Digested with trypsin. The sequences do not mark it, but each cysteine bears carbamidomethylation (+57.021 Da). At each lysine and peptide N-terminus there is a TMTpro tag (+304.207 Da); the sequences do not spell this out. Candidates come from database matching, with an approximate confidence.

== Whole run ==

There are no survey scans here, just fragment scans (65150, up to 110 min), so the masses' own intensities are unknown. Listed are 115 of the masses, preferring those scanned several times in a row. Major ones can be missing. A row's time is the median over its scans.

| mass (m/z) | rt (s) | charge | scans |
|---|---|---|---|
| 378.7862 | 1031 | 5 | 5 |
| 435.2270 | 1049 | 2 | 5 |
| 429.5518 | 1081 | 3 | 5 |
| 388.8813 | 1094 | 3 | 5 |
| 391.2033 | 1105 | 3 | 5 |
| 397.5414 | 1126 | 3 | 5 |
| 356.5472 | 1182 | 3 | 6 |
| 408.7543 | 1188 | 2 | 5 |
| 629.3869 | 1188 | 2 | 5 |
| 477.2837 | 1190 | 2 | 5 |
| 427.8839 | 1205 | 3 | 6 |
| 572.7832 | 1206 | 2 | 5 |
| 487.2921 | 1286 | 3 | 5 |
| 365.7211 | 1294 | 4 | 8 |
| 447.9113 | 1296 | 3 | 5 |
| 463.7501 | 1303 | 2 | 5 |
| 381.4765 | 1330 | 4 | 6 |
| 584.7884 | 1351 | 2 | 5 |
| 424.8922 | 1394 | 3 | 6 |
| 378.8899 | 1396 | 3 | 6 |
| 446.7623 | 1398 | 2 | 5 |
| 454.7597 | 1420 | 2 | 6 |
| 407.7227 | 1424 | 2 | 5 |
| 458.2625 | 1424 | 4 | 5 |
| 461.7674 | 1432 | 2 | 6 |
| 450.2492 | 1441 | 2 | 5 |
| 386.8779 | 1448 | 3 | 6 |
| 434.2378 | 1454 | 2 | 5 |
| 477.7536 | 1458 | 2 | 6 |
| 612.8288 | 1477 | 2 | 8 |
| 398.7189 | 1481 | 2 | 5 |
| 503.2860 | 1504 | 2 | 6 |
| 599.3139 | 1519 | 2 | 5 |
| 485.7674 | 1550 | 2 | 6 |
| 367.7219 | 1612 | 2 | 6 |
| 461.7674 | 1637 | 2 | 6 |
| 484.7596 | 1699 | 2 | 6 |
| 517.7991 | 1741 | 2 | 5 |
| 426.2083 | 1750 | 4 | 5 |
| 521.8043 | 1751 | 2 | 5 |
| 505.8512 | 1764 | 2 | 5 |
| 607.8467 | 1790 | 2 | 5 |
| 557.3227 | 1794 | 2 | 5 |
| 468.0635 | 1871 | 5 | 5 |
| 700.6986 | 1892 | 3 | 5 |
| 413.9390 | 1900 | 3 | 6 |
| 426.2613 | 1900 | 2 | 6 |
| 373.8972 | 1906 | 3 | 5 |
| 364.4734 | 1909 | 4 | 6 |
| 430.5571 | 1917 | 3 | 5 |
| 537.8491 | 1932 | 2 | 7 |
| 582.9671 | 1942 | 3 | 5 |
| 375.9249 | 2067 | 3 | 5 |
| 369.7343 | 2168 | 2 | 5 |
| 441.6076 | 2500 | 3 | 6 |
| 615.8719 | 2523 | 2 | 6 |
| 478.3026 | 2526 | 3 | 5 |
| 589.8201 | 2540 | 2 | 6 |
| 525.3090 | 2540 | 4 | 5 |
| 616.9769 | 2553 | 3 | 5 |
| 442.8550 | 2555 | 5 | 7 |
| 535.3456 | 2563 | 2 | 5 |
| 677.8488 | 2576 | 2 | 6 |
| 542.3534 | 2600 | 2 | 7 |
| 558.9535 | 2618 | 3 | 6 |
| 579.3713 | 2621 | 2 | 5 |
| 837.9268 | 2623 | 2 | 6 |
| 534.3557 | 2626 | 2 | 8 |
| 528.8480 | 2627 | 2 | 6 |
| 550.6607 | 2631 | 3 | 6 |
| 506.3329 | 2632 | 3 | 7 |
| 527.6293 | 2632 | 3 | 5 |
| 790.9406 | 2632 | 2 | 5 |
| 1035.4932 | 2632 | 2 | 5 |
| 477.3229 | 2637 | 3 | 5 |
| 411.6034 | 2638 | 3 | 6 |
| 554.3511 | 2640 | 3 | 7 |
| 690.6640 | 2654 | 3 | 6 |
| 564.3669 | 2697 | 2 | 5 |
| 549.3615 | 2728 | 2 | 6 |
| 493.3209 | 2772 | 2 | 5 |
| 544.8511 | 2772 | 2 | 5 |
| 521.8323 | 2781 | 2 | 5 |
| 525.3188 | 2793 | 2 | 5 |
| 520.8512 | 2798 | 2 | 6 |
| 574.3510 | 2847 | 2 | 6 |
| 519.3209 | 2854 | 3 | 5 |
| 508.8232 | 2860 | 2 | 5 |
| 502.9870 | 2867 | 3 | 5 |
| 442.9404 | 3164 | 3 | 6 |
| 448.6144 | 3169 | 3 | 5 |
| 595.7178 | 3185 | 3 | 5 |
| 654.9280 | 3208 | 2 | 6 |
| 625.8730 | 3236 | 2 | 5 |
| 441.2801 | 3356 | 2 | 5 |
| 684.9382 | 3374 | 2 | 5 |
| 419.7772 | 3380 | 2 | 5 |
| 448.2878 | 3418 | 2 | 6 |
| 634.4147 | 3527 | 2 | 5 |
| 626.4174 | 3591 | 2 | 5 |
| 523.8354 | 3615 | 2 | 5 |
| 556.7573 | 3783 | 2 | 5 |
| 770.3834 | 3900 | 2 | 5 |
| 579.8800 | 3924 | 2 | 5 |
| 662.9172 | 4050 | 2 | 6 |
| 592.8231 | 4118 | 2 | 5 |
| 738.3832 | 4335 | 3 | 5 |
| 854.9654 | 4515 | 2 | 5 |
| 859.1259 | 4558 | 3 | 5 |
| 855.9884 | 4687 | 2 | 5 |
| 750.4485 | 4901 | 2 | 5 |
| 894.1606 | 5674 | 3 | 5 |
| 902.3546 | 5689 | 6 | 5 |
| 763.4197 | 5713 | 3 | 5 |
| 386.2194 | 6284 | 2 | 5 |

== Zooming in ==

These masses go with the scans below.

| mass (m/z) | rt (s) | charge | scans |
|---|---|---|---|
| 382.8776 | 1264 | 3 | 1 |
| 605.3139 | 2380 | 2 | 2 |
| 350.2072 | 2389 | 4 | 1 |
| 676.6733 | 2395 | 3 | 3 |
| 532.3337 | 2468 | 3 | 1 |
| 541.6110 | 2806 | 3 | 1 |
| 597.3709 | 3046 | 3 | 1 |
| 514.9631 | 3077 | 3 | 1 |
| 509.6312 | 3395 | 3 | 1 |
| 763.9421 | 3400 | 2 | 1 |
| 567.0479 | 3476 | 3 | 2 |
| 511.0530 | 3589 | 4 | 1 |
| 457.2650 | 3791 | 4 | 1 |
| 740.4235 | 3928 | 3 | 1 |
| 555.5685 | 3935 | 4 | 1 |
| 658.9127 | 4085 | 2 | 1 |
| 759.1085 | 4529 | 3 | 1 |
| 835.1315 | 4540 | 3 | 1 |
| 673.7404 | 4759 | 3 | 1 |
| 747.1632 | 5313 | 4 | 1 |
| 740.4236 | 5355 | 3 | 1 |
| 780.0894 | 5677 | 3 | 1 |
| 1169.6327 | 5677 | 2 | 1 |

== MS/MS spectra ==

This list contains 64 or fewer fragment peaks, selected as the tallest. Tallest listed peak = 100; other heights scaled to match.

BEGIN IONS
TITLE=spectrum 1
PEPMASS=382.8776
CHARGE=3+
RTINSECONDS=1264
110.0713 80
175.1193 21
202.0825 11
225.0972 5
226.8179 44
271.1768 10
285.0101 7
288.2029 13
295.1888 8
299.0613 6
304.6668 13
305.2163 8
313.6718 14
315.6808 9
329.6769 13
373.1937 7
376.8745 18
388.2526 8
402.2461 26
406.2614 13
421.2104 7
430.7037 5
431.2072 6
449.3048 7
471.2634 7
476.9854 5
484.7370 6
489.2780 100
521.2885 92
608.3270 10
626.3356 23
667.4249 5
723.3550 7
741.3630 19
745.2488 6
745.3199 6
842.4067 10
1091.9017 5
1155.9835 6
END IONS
Peak assignments: y1 175.1193, y2 288.2029, y3 402.2461, y4 489.2780, y5 626.3356, y5 2+ 313.6718, y6 741.3630, b1 406.2614, b2 521.2885, b3 2+ 329.6769, b4 2+ 373.1937, y2-NH3 271.1768, y4-H2O 471.2634, y5-H2O 608.3270, y5-H2O 2+ 304.6668, y6-H2O 723.3550, b5-H2O 2+ 421.2104, parent-H2O 3+ 376.8745, internal SN 202.0825, internal HS 225.0972, imm(H) 110.0713, cleaved tag 305.2163
Matches:
1. TDHSNIR (very strong, 99%)

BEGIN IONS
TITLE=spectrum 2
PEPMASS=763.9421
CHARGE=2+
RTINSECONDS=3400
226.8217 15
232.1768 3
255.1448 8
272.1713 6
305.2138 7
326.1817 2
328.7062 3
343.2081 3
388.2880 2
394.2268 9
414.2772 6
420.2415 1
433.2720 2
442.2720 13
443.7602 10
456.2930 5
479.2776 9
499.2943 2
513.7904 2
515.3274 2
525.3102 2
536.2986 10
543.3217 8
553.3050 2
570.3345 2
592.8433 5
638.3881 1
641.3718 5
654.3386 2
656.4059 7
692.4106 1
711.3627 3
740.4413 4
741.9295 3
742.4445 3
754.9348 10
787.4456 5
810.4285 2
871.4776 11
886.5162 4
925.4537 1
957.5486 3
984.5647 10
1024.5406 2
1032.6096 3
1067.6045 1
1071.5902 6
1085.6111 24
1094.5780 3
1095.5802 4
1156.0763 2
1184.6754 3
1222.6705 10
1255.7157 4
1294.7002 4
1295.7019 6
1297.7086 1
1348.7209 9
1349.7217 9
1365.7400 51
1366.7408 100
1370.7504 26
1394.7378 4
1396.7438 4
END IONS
Peak assignments: y2 272.1713, y3 343.2081, y4 456.2930, y5 570.3345, y6 641.3718, y7 740.4413, y8 871.4776, y9 984.5647, y10 1085.6111, b1 442.2720, b2 543.3217, b3 656.4059, b4 787.4456, b5 886.5162, b5 2+ 443.7602, b6 957.5486, b6 2+ 479.2776, b7 1071.5902, b7 2+ 536.2986, b8 1184.6754, b8 2+ 592.8433, b9 1255.7157, y2-NH3 255.1448, y3-NH3 326.1817, y5-NH3 553.3050, y10-H2O 1067.6045, b2-H2O 525.3102, b3-H2O 638.3881, a1 414.2772, a2 515.3274, parent-H2O 2+ 754.9348, cleaved tag 305.2138
Matches:
1. HTIMVANLAPR (very strong, 99%)

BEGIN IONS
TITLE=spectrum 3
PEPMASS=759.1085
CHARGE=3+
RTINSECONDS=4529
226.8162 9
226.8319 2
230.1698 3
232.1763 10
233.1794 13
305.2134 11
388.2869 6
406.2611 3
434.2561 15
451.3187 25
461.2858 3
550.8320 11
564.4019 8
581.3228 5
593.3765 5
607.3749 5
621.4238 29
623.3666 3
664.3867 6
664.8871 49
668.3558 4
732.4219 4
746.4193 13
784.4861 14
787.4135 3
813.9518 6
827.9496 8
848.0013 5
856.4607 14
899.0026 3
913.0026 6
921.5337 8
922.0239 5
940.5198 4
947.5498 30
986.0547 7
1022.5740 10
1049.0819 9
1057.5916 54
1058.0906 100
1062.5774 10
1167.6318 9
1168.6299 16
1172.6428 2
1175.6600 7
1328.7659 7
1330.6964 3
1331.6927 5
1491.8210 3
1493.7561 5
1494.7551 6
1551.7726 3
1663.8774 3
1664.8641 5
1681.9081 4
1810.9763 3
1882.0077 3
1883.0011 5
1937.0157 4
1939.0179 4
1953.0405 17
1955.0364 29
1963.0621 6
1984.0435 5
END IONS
Peak assignments: y1 451.3187, y2 564.4019, y3 621.4238, y4 784.4861, y5 947.5498, y6 1062.5774, y7 1175.6600, y9 2+ 848.0013, y10 2+ 921.5337, b1 434.2561, b2 581.3228, b3 668.3558, b4 2+ 550.8320, b5 2+ 607.3749, b6 1328.7659, b6 2+ 664.8871, b7 1491.8210, b7 2+ 746.4193, b8 2+ 827.9496, b9 2+ 856.4607, b10 2+ 913.0026, a1 406.2611, cleaved tag 305.2134
Matches:
1. EFSKLDYYGLK (very strong, 99%)

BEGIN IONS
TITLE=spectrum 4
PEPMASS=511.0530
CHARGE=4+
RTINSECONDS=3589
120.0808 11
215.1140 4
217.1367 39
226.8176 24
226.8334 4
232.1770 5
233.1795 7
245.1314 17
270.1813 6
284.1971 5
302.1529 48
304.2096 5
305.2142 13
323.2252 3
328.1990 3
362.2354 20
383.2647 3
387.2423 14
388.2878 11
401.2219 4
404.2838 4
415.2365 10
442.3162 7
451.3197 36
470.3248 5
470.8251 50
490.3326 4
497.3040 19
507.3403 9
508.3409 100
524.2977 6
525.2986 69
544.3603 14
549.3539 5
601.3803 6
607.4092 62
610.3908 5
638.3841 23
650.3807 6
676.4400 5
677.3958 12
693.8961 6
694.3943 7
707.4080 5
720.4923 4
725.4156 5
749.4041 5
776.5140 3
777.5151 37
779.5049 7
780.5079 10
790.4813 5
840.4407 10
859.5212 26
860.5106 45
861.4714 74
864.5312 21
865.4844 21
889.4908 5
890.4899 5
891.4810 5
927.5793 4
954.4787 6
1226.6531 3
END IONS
Peak assignments: y1 451.3197, y2 2+ 442.3162, y3 2+ 470.8251, y4 2+ 544.3603, y5 2+ 601.3803, b1 362.2354, b2 525.2986, b3 638.3841, b4 725.4156, b5 840.4407, b6 954.4787, y6-NH3 2+ 650.3807, y7-NH3 2+ 693.8961, b4-H2O 707.4080, a2 497.3040, a3 610.3908, imm(F) 120.0808, cleaved tag 305.2142, y7-NH3 2+ isotope 694.3943
Matches:
1. GYISDNFGKK (very strong, 99%)

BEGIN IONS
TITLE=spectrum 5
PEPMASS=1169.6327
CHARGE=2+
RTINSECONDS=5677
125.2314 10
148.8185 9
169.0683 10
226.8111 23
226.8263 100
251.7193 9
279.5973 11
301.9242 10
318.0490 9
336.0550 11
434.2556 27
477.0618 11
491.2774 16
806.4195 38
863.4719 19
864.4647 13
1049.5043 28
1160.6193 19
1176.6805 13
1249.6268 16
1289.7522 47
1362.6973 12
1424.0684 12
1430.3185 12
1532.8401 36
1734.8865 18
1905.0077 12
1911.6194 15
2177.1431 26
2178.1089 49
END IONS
Peak assignments: y8 863.4719, y11 1176.6805, y12 1289.7522, y16 1734.8865, y18 1905.0077, b1 434.2556, b2 491.2774, b5 806.4195, b7 1049.5043, b9 1249.6268, b10 1362.6973, parent-H2O 2+ 1160.6193
Matches:
1. EGISDQDLSLLGFILNSGR (very strong, 99%)

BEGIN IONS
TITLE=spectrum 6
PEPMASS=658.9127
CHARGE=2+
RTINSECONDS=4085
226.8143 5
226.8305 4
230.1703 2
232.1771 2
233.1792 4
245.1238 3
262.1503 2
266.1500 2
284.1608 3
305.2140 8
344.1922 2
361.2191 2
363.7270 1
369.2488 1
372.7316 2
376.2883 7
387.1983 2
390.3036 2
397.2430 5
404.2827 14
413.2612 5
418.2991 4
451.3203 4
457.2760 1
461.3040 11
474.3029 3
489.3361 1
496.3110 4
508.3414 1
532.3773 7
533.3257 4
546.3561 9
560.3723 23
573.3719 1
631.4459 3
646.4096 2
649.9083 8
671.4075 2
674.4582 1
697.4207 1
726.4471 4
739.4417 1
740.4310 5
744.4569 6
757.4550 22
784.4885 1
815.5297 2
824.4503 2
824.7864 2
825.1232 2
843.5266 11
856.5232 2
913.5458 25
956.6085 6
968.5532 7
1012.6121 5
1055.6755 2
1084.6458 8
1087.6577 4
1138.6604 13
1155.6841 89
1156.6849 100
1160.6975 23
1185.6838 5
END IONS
Peak assignments: y2 262.1503, y3 361.2191, y4 474.3029, y5 573.3719, y7 757.4550, y8 856.5232, y9 913.5458, y9 2+ 457.2760, b1 404.2827, b2 461.3040, b3 560.3723, b5 744.4569, b6 843.5266, b7 956.6085, b8 1055.6755, y2-NH3 245.1238, y3-NH3 344.1922, y7-H2O 739.4417, y7-NH3 740.4310, b5-H2O 726.4471, a1 376.2883, a3 532.3773, a6 815.5297, parent-H2O 2+ 649.9083, internal VPS-H2O 266.1500, internal VPS 284.1608, internal PSVL 397.2430, internal PSVLV 496.3110, cleaved tag 305.2140
Matches:
1. VGVPSVLVSR (very strong, 99%)

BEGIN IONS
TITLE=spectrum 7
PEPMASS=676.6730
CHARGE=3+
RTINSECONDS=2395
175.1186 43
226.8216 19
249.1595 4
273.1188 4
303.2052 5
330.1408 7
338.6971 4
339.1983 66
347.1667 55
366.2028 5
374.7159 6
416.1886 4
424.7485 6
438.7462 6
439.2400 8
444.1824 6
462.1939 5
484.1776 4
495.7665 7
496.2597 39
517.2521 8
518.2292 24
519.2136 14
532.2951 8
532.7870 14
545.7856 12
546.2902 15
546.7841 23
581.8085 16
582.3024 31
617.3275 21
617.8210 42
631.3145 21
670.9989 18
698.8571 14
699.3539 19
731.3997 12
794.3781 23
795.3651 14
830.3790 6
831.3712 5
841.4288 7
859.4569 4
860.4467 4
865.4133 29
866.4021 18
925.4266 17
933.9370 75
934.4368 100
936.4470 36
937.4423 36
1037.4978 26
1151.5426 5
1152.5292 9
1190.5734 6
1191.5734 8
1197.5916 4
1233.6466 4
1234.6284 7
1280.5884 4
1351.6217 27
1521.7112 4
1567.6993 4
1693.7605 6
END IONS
Peak assignments: y1 175.1186, y3 347.1667, y5 518.2292, y6 631.3145, y7 794.3781, y8 865.4133, y9 936.4470, y10 1037.4978, y11 1152.5292, y12 1280.5884, y13 1351.6217, y15 1567.6993, b3 2+ 339.1983, b4 2+ 374.7159, b5 2+ 438.7462, b6 2+ 496.2597, b7 2+ 546.7841, b8 2+ 582.3024, b9 1234.6284, b9 2+ 617.8210, b10 2+ 699.3539, b13 2+ 841.4288, y2-NH3 273.1188, y3-NH3 330.1408, y4-NH3 444.1824, b4-NH3 731.3997, b4-NH3 2+ 366.2028, b5-NH3 859.4569, parent-NH3 3+ 670.9989, y9 isotope 937.4423
Matches:
1. RTDAQN[+0.9840]TAAYIGNGDR (weak, 55%)
2. RTDAQ[+0.9840]NTAAYIGNGDR (weak, 40%)

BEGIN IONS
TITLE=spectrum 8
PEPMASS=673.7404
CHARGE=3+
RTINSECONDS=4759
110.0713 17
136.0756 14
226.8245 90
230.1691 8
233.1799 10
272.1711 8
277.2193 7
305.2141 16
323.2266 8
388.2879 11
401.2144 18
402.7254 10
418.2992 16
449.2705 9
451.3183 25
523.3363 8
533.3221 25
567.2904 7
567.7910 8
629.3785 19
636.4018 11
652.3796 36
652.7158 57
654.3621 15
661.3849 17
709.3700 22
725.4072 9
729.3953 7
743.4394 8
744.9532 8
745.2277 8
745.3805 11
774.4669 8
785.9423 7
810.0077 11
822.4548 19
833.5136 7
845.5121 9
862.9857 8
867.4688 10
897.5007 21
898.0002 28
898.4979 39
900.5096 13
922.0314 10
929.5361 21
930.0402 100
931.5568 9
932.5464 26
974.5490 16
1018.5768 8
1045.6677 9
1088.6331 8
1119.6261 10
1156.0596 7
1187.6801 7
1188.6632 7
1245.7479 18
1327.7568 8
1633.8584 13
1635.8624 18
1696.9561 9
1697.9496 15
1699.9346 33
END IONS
Peak assignments: y3 401.2144, y4 833.5136, y6 1045.6677, y6 2+ 523.3363, y8 1245.7479, b1 418.2992, b2 533.3221, b3 661.3849, b4 774.4669, b5 845.5121, b6 974.5490, b9 2+ 810.0077, cleaved tag 305.2141
Matches:
1. LDQLAEIVKPQ[+0.9840]R (strong, 95%)

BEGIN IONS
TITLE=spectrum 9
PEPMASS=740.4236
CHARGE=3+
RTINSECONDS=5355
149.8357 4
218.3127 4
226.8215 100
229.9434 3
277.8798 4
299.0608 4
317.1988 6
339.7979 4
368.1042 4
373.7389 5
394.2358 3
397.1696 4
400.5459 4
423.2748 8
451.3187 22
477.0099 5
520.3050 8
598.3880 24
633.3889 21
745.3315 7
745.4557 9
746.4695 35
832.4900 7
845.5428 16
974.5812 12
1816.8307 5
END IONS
Peak assignments: y1 451.3187, y2 598.3880, y3 745.4557, y4 832.4900, b2 520.3050, b3 633.3889, b4 746.4695, b5 845.5428, b6 974.5812
Matches:
1. NTLLVELGDQSFFK (very strong, 99%)

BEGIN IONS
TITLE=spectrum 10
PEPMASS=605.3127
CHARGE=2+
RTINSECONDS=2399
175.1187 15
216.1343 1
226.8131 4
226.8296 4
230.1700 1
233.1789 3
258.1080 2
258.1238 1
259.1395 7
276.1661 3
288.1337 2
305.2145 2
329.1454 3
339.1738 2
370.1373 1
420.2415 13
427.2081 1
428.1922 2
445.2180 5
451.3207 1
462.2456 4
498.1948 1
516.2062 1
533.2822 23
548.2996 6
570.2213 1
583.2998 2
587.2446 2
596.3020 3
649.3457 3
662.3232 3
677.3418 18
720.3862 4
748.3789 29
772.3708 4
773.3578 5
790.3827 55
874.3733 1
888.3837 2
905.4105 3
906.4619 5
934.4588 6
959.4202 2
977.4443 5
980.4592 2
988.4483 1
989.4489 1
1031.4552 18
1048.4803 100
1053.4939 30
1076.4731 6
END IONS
Peak assignments: y1 175.1187, y2 276.1661, y3 462.2456, y4 533.2822, y5 662.3232, y6 790.3827, b1 420.2415, b2 548.2996, b3 677.3418, b4 748.3789, b5 934.4588, y2-NH3 259.1395, y3-NH3 445.2180, y6-H2O 772.3708, y6-NH3 773.3578, a3 649.3457, a4 720.3862, a5 906.4619, parent-H2O 2+ 596.3020, internal QE 258.1080, internal AW 258.1238, internal WT 288.1337, internal QEA 329.1454, cleaved tag 305.2145
Matches:
1. DQEAWTR (very strong, 99%)

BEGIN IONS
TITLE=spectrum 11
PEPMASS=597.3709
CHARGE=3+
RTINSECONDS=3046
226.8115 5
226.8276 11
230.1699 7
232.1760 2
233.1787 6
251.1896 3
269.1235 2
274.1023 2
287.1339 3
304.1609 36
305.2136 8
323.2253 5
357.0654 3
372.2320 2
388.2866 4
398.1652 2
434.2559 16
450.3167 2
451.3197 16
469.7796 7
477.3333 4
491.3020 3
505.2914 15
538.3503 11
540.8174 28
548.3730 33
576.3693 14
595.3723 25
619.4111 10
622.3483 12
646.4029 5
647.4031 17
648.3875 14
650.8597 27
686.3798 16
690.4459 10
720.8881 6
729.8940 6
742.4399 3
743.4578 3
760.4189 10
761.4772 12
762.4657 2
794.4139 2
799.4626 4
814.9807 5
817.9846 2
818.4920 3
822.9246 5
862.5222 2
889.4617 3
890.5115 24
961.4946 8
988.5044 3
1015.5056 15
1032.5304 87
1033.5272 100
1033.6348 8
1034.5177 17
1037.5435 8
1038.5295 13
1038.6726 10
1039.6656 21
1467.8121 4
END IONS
Peak assignments: y1 451.3197, y2 548.3730, y3 619.4111, y4 690.4459, y5 761.4772, cleaved tag 305.2136
Matches:
1. KYEAAAPK (strong, 90%)

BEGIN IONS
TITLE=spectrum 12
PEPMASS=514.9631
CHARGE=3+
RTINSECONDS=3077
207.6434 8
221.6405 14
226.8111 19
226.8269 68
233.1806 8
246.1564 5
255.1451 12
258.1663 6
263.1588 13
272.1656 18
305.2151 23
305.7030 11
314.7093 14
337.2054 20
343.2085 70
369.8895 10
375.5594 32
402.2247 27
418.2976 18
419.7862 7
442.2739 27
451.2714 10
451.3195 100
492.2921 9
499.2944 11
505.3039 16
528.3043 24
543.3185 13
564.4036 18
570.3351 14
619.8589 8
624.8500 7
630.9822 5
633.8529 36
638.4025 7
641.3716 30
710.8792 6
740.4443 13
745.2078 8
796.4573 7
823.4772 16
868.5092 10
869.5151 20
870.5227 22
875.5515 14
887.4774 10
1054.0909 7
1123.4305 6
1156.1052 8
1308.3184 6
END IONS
Against scan 2, the neutral mass is about 16.00 Da heavier. Shared peaks include that scan's b1, b2, y3, y5, y6 and y7. Shifted by that mass: scan 2's y8 to 887.4774.
Peak assignments: y3 343.2085, y5 570.3351, y6 641.3716, y7 740.4443, y8 887.4774, b1 442.2739, b1 2+ 221.6405, b2 543.3185, b2 2+ 272.1656, b4 2+ 402.2247, y2-NH3 255.1451, y8-CH4SO 823.4772, b2-H2O 2+ 263.1588, b3-H2O 638.4025, cleaved tag 305.2151
Matches:
1. HTIM[+15.9949]VANLAPR (very strong, 99%)

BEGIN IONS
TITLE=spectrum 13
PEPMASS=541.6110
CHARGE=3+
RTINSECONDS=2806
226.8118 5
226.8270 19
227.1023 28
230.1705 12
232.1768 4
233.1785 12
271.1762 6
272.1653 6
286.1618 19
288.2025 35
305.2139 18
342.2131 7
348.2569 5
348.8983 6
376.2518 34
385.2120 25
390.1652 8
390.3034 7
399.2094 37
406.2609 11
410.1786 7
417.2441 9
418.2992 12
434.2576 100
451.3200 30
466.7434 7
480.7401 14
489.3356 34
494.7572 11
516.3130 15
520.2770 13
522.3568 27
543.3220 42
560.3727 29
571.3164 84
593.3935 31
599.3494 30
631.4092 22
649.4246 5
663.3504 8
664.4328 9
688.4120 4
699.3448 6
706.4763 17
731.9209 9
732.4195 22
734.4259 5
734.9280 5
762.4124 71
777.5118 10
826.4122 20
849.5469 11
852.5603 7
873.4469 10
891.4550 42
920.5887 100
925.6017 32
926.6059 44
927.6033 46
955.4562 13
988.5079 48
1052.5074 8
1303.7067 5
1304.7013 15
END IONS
Peak assignments: y2 288.2025, y3 417.2441, y4 516.3130, y5 663.3504, y6 826.4122, y7 955.4562, y8 1052.5074, b1 434.2576, b2 571.3164, b2 2+ 286.1618, b4 2+ 399.2094, b5 2+ 480.7401, y2-NH3 271.1762, y5-CH4SO 599.3494, y6-CH4SO 762.4124, y7-CH4SO 891.4550, y8-CH4SO 988.5079, a1 406.2609, a2 543.3220, parent-CH4SO 3+ 520.2770, internal PEY 390.1652, cleaved tag 305.2139
Matches:
1. EHPEYM[+15.9949]VELR (very strong, 99%)

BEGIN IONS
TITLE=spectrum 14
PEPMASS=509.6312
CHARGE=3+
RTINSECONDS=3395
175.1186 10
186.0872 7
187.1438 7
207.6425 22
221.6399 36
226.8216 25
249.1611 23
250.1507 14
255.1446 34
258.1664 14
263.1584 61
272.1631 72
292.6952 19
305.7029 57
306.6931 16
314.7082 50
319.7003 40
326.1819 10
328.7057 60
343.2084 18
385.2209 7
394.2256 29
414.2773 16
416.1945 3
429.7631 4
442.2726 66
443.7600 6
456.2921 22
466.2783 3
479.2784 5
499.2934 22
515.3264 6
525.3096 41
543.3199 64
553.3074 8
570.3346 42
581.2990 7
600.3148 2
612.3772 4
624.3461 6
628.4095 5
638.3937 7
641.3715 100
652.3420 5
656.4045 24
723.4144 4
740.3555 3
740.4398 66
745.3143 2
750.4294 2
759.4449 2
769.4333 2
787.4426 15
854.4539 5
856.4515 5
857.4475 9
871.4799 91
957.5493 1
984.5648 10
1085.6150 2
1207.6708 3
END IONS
Same neutral mass as scan 2, at another charge and at about the same time. Recurring here: scan 2's y3, y4, y5, y6, y7, y8, y9 and y10.
Peak assignments: y1 175.1186, y3 343.2084, y4 456.2921, y5 570.3346, y6 641.3715, y7 740.4398, y8 871.4799, y9 984.5648, y10 1085.6150, b1 442.2726, b1 2+ 221.6399, b2 543.3199, b2 2+ 272.1631, b3 656.4045, b3 2+ 328.7057, b4 787.4426, b4 2+ 394.2256, b5 2+ 443.7600, b6 957.5493, b6 2+ 479.2784, y2-NH3 255.1446, y3-NH3 326.1819, y5-NH3 553.3074, y6-NH3 624.3461, y7-NH3 723.4144, y8-NH3 854.4539, b2-H2O 525.3096, b2-H2O 2+ 263.1584, b3-H2O 638.3937, b3-H2O 2+ 319.7003, b4-H2O 769.4333, b4-H2O 2+ 385.2209, a1 414.2773, a2 515.3264, a3 628.4095, a4 759.4449, internal AN 186.0872, internal MVAN 416.1945
Matches:
1. HTIMVANLAPR (very strong, 99%)

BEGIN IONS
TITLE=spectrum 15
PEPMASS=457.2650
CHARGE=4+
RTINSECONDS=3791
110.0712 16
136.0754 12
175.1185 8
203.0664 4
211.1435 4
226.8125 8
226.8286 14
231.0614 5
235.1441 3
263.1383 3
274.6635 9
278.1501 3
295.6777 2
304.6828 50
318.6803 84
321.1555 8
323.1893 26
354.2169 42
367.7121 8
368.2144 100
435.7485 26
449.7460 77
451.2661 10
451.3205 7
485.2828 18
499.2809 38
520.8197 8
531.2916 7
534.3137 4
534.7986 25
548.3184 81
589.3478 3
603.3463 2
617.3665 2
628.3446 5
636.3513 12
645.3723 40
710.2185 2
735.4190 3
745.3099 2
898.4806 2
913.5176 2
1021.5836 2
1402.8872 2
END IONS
Peak assignments: y1 175.1185, y3 451.2661, y4 548.3184, y4 2+ 274.6635, y5 645.3723, y5 2+ 323.1893, b3 636.3513, b3 2+ 318.6803, b4 735.4190, b4 2+ 368.2144, b5 898.4806, b5 2+ 449.7460, b6 2+ 499.2809, b7 2+ 534.7986, y2-NH3 321.1555, y4-NH3 531.2916, y5-NH3 628.3446, parent 2+ 913.5176, internal LP 211.1435, internal VY-CO 235.1441, internal VY 263.1383, imm(H) 110.0712, imm(Y) 136.0754
Matches:
1. HGHVYVALPPLYR (very strong, 99%)

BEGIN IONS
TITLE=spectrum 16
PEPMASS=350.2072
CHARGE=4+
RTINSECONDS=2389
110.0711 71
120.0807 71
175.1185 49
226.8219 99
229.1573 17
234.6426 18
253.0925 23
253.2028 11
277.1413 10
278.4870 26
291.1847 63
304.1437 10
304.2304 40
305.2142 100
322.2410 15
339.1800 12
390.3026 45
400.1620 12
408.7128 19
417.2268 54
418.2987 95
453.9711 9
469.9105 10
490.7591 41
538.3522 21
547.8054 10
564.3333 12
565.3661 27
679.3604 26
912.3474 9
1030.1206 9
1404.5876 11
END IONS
Peak assignments: y1 175.1185, y3 2+ 234.6426, y4 2+ 291.1847, y6 2+ 417.2268, y6 3+ 278.4870, y7 2+ 490.7591, b1 418.2987, b2 565.3661, y4-NH3 564.3333, y5-NH3 679.3604, y6-NH3 2+ 408.7128, a1 390.3026, internal HD 253.0925, internal FHD 400.1620, imm(H) 110.0711, imm(F) 120.0807, cleaved tag 305.2142
Matches:
1. LFHDIHRR (strong, 85%)

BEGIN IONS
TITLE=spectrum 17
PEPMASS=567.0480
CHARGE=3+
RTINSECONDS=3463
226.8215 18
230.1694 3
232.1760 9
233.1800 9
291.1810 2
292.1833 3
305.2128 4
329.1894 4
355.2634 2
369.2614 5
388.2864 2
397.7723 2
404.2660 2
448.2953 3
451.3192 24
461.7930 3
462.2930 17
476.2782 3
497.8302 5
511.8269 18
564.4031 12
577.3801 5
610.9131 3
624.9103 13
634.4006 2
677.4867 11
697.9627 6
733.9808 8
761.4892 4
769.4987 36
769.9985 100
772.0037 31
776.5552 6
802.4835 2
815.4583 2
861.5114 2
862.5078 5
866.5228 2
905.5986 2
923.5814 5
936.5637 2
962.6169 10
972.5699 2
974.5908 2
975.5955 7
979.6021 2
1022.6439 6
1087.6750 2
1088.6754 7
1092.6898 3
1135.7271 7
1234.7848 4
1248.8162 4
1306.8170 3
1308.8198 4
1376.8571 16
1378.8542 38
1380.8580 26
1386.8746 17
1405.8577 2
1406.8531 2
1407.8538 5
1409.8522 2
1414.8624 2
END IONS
Peak assignments: y1 451.3192, y2 564.4031, y3 677.4867, y4 776.5552, y5 905.5986, y6 962.6169, b1 2+ 369.2614, b2 2+ 397.7723, b3 923.5814, b3 2+ 462.2930, b4 1022.6439, b4 2+ 511.8269, b5 1135.7271, b6 1248.8162, b6 2+ 624.9103, cleaved tag 305.2128
Matches:
1. KGEVLIK (very strong, 99%)

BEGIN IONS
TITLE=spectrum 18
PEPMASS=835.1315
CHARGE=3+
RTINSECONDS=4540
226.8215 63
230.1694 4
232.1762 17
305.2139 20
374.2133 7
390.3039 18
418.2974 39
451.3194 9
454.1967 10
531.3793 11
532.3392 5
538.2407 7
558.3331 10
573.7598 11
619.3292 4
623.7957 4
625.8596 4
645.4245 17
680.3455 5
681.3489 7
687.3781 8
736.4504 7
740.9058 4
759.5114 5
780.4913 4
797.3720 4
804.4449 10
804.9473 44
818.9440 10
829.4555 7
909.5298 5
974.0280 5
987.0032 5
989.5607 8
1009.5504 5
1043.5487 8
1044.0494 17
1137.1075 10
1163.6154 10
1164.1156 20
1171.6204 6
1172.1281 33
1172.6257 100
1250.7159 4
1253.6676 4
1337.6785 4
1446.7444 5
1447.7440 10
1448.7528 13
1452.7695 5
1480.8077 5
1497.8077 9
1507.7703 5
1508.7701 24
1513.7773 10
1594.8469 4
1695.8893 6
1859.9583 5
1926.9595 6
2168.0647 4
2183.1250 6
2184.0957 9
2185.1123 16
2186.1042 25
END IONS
Peak assignments: y3 374.2133, y5 558.3331, y6 687.3781, y8 1250.7159, y8 2+ 625.8596, y10 1480.8077, y10 2+ 740.9058, y11 1594.8469, y12 1695.8893, y14 2+ 987.0032, y15 2+ 1043.5487, b1 418.2974, b2 531.3793, b3 645.4245, b5 909.5298, b8 1253.6676, a1 390.3039, parent-NH3 3+ 829.4555, cleaved tag 305.2139, y15 2+ isotope 1044.0494
Matches:
1. ILNYTNTEMKEAIAQR (very strong, 99%)

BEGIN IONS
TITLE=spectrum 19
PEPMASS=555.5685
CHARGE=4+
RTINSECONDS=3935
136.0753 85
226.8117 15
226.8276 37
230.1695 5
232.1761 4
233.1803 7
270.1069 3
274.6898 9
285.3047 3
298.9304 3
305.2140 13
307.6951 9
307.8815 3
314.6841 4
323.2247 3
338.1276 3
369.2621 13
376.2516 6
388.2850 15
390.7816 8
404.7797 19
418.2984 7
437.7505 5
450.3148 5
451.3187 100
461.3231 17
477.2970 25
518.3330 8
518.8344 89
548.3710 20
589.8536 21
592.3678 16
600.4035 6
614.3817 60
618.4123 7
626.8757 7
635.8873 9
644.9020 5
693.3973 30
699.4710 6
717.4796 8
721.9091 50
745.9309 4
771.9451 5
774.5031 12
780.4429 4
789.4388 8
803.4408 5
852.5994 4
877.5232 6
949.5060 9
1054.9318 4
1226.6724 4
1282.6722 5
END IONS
Peak assignments: y1 451.3187, y2 614.3817, y2 2+ 307.6951, b1 2+ 369.2621, b2 2+ 404.7797, b3 2+ 461.3231, b4 2+ 518.8344, b5 2+ 592.3678, b6 2+ 635.8873, b7 2+ 693.3973, b8 2+ 721.9091, b9 2+ 803.4408, b6-H2O 2+ 626.8757, imm(Y) 136.0753, cleaved tag 305.2140
Matches:
1. KAIDFSDGYYK (very strong, 99%)

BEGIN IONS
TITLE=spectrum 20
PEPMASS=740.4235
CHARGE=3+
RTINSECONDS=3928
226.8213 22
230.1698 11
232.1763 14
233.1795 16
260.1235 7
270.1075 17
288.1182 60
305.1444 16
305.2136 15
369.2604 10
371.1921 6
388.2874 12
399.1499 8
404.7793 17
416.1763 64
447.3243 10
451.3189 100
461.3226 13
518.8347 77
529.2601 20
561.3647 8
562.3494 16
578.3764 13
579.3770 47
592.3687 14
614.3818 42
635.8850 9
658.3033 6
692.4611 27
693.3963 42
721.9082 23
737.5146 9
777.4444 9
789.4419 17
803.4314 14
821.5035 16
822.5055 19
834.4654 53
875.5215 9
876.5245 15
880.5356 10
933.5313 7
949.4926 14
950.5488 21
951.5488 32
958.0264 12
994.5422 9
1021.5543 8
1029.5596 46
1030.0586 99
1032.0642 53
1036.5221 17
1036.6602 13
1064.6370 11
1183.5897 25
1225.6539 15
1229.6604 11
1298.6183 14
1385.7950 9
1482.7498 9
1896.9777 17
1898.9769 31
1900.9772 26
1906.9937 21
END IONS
The same neutral mass as scan 19, at another charge and at about the same time. The peaks in common include that scan's b3 2+, b4 2+, b5 2+, b6 2+, b7 2+, b8 2+, y1 and y2.
Peak assignments: y1 451.3189, y2 614.3818, y3 777.4444, y4 834.4654, y5 949.4926, y6 1036.5221, y7 1183.5897, y8 1298.6183, y10 1482.7498, b1 737.5146, b1 2+ 369.2604, b2 2+ 404.7793, b3 2+ 461.3226, b4 1036.6602, b4 2+ 518.8347, b5 2+ 592.3687, b6 2+ 635.8850, b7 1385.7950, b7 2+ 693.3963, b8 2+ 721.9082, cleaved tag 305.2136
Matches:
1. KAIDFSDGYYK (very strong, 99%)

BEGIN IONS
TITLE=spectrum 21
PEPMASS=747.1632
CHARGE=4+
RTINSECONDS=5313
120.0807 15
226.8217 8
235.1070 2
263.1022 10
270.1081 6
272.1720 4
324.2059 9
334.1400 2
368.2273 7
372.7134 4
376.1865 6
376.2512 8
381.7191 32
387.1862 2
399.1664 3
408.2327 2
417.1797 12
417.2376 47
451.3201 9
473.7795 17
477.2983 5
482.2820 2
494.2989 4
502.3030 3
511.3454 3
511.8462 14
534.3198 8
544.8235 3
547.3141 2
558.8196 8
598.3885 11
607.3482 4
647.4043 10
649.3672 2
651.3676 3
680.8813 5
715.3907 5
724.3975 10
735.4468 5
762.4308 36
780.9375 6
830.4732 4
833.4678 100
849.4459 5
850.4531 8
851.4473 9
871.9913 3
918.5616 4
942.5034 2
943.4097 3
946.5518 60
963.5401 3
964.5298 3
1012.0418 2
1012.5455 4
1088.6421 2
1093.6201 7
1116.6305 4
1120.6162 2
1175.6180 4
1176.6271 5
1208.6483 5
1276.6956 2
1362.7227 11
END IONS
Peak assignments: y1 451.3201, y2 598.3885, y3 735.4468, y3 2+ 368.2273, y5 2+ 482.2820, b6 2+ 494.2989, b7 1116.6305, b7 2+ 558.8196, b8 2+ 607.3482, b9 2+ 680.8813, b10 2+ 724.3975, b11 2+ 780.9375, b12 2+ 830.4732, b15 2+ 1012.0418, b10-H2O 2+ 715.3907, b13-H2O 2+ 871.9913, a7 1088.6421, imm(F) 120.0807, b15 2+ isotope 1012.5455
Matches:
1. RAEVLNEPFSLVTFDIDHFK (very strong, 98%)

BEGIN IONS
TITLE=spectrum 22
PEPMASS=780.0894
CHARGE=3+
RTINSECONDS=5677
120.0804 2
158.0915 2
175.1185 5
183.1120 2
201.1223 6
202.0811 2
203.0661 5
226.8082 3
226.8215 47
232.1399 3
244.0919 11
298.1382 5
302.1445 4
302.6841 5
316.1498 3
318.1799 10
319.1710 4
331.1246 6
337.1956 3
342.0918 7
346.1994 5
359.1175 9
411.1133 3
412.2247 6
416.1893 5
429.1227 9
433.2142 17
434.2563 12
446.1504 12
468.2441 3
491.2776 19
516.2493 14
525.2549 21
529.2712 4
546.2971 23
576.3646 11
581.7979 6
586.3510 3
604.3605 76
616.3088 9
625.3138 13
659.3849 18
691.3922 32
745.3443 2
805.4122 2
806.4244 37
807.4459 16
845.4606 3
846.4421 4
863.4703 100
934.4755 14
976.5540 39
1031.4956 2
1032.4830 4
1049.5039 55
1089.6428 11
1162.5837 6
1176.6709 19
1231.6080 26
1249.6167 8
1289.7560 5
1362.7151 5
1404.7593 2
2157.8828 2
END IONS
The same neutral mass as scan 5, in a different charge state and at about the same time. Recurring here: scan 5's b2, b5, b7, b9, b10, y8, y11 and y12.
Peak assignments: y1 175.1185, y2 232.1399, y3 319.1710, y4 433.2142, y5 546.2971, y6 659.3849, y8 863.4703, y9 976.5540, y10 1089.6428, y11 1176.6709, y12 1289.7560, b1 434.2563, b2 491.2776, b3 604.3605, b4 691.3922, b5 806.4244, b6 934.4755, b7 1049.5039, b8 1162.5837, b9 1249.6167, b10 1362.7151, y1-NH3 158.0915, y3-NH3 302.1445, y4-NH3 416.1893, y5-NH3 529.2712, y8-H2O 845.4606, y8-NH3 846.4421, b3-H2O 586.3510, b7-H2O 1031.4956, b7-NH3 1032.4830, b9-H2O 1231.6080, a3 576.3646, internal IS-H2O 183.1120, internal IS 201.1223, internal NS 202.0811, internal SD 203.0661, internal DQ 244.0919, internal ISD-H2O 298.1382, internal ISD 316.1498, internal LGF 318.1799, internal SDQ 331.1246, internal DQD 359.1175, internal SDQD 446.1504, imm(F) 120.0804
Matches:
1. EGISDQDLSLLGFILNSGR (very strong, 99%)

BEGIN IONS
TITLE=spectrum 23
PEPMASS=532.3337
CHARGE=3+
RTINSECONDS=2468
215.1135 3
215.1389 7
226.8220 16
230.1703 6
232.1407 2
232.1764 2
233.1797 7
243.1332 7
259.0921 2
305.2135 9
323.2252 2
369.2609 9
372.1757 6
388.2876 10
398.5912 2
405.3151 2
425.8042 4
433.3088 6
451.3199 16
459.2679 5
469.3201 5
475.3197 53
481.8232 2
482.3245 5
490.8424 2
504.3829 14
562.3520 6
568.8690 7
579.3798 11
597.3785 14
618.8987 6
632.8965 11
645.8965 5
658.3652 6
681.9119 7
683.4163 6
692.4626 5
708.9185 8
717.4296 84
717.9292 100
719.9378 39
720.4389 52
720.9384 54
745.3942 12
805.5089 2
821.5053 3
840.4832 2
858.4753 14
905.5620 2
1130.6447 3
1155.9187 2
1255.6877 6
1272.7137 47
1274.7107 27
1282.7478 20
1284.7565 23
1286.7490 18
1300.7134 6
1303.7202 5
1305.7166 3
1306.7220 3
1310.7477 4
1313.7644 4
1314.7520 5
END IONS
Peak assignments: y2 232.1407, y5 459.2679, y7 658.3652, y8 745.3942, y9 858.4753, b1 2+ 369.2609, b2 2+ 425.8042, b3 2+ 469.3201, b5 2+ 568.8690, b6 2+ 597.3785, b7 2+ 632.8965, y2-NH3 215.1135, cleaved tag 305.2135
Matches:
1. KISAQGAVGR (strong, 90%)

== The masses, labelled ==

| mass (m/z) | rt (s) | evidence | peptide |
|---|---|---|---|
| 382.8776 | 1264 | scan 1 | TDHSNIR |
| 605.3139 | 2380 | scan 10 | DQEAWTR |
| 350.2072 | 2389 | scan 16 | LFHDIHRR |
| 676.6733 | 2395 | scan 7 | RTDAQN[+0.9840]TAAYIGNGDR (site uncertain) |
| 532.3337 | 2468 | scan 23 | KISAQGAVGR |
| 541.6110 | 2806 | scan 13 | EHPEYM[+15.9949]VELR |
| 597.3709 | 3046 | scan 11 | KYEAAAPK |
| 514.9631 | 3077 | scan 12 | HTIM[+15.9949]VANLAPR |
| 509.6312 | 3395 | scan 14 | HTIMVANLAPR |
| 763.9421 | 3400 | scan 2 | HTIMVANLAPR |
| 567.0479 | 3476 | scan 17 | KGEVLIK |
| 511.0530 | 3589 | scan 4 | GYISDNFGKK |
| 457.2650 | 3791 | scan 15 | HGHVYVALPPLYR |
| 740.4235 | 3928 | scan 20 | KAIDFSDGYYK |
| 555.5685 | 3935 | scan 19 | KAIDFSDGYYK |
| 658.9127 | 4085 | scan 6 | VGVPSVLVSR |
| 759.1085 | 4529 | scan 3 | EFSKLDYYGLK |
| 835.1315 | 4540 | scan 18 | ILNYTNTEMKEAIAQR |
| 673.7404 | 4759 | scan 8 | LDQLAEIVKPQ[+0.9840]R |
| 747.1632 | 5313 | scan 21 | RAEVLNEPFSLVTFDIDHFK |
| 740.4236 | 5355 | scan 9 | NTLLVELGDQSFFK |
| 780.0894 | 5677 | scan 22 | EGISDQDLSLLGFILNSGR |
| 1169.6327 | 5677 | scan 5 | EGISDQDLSLLGFILNSGR |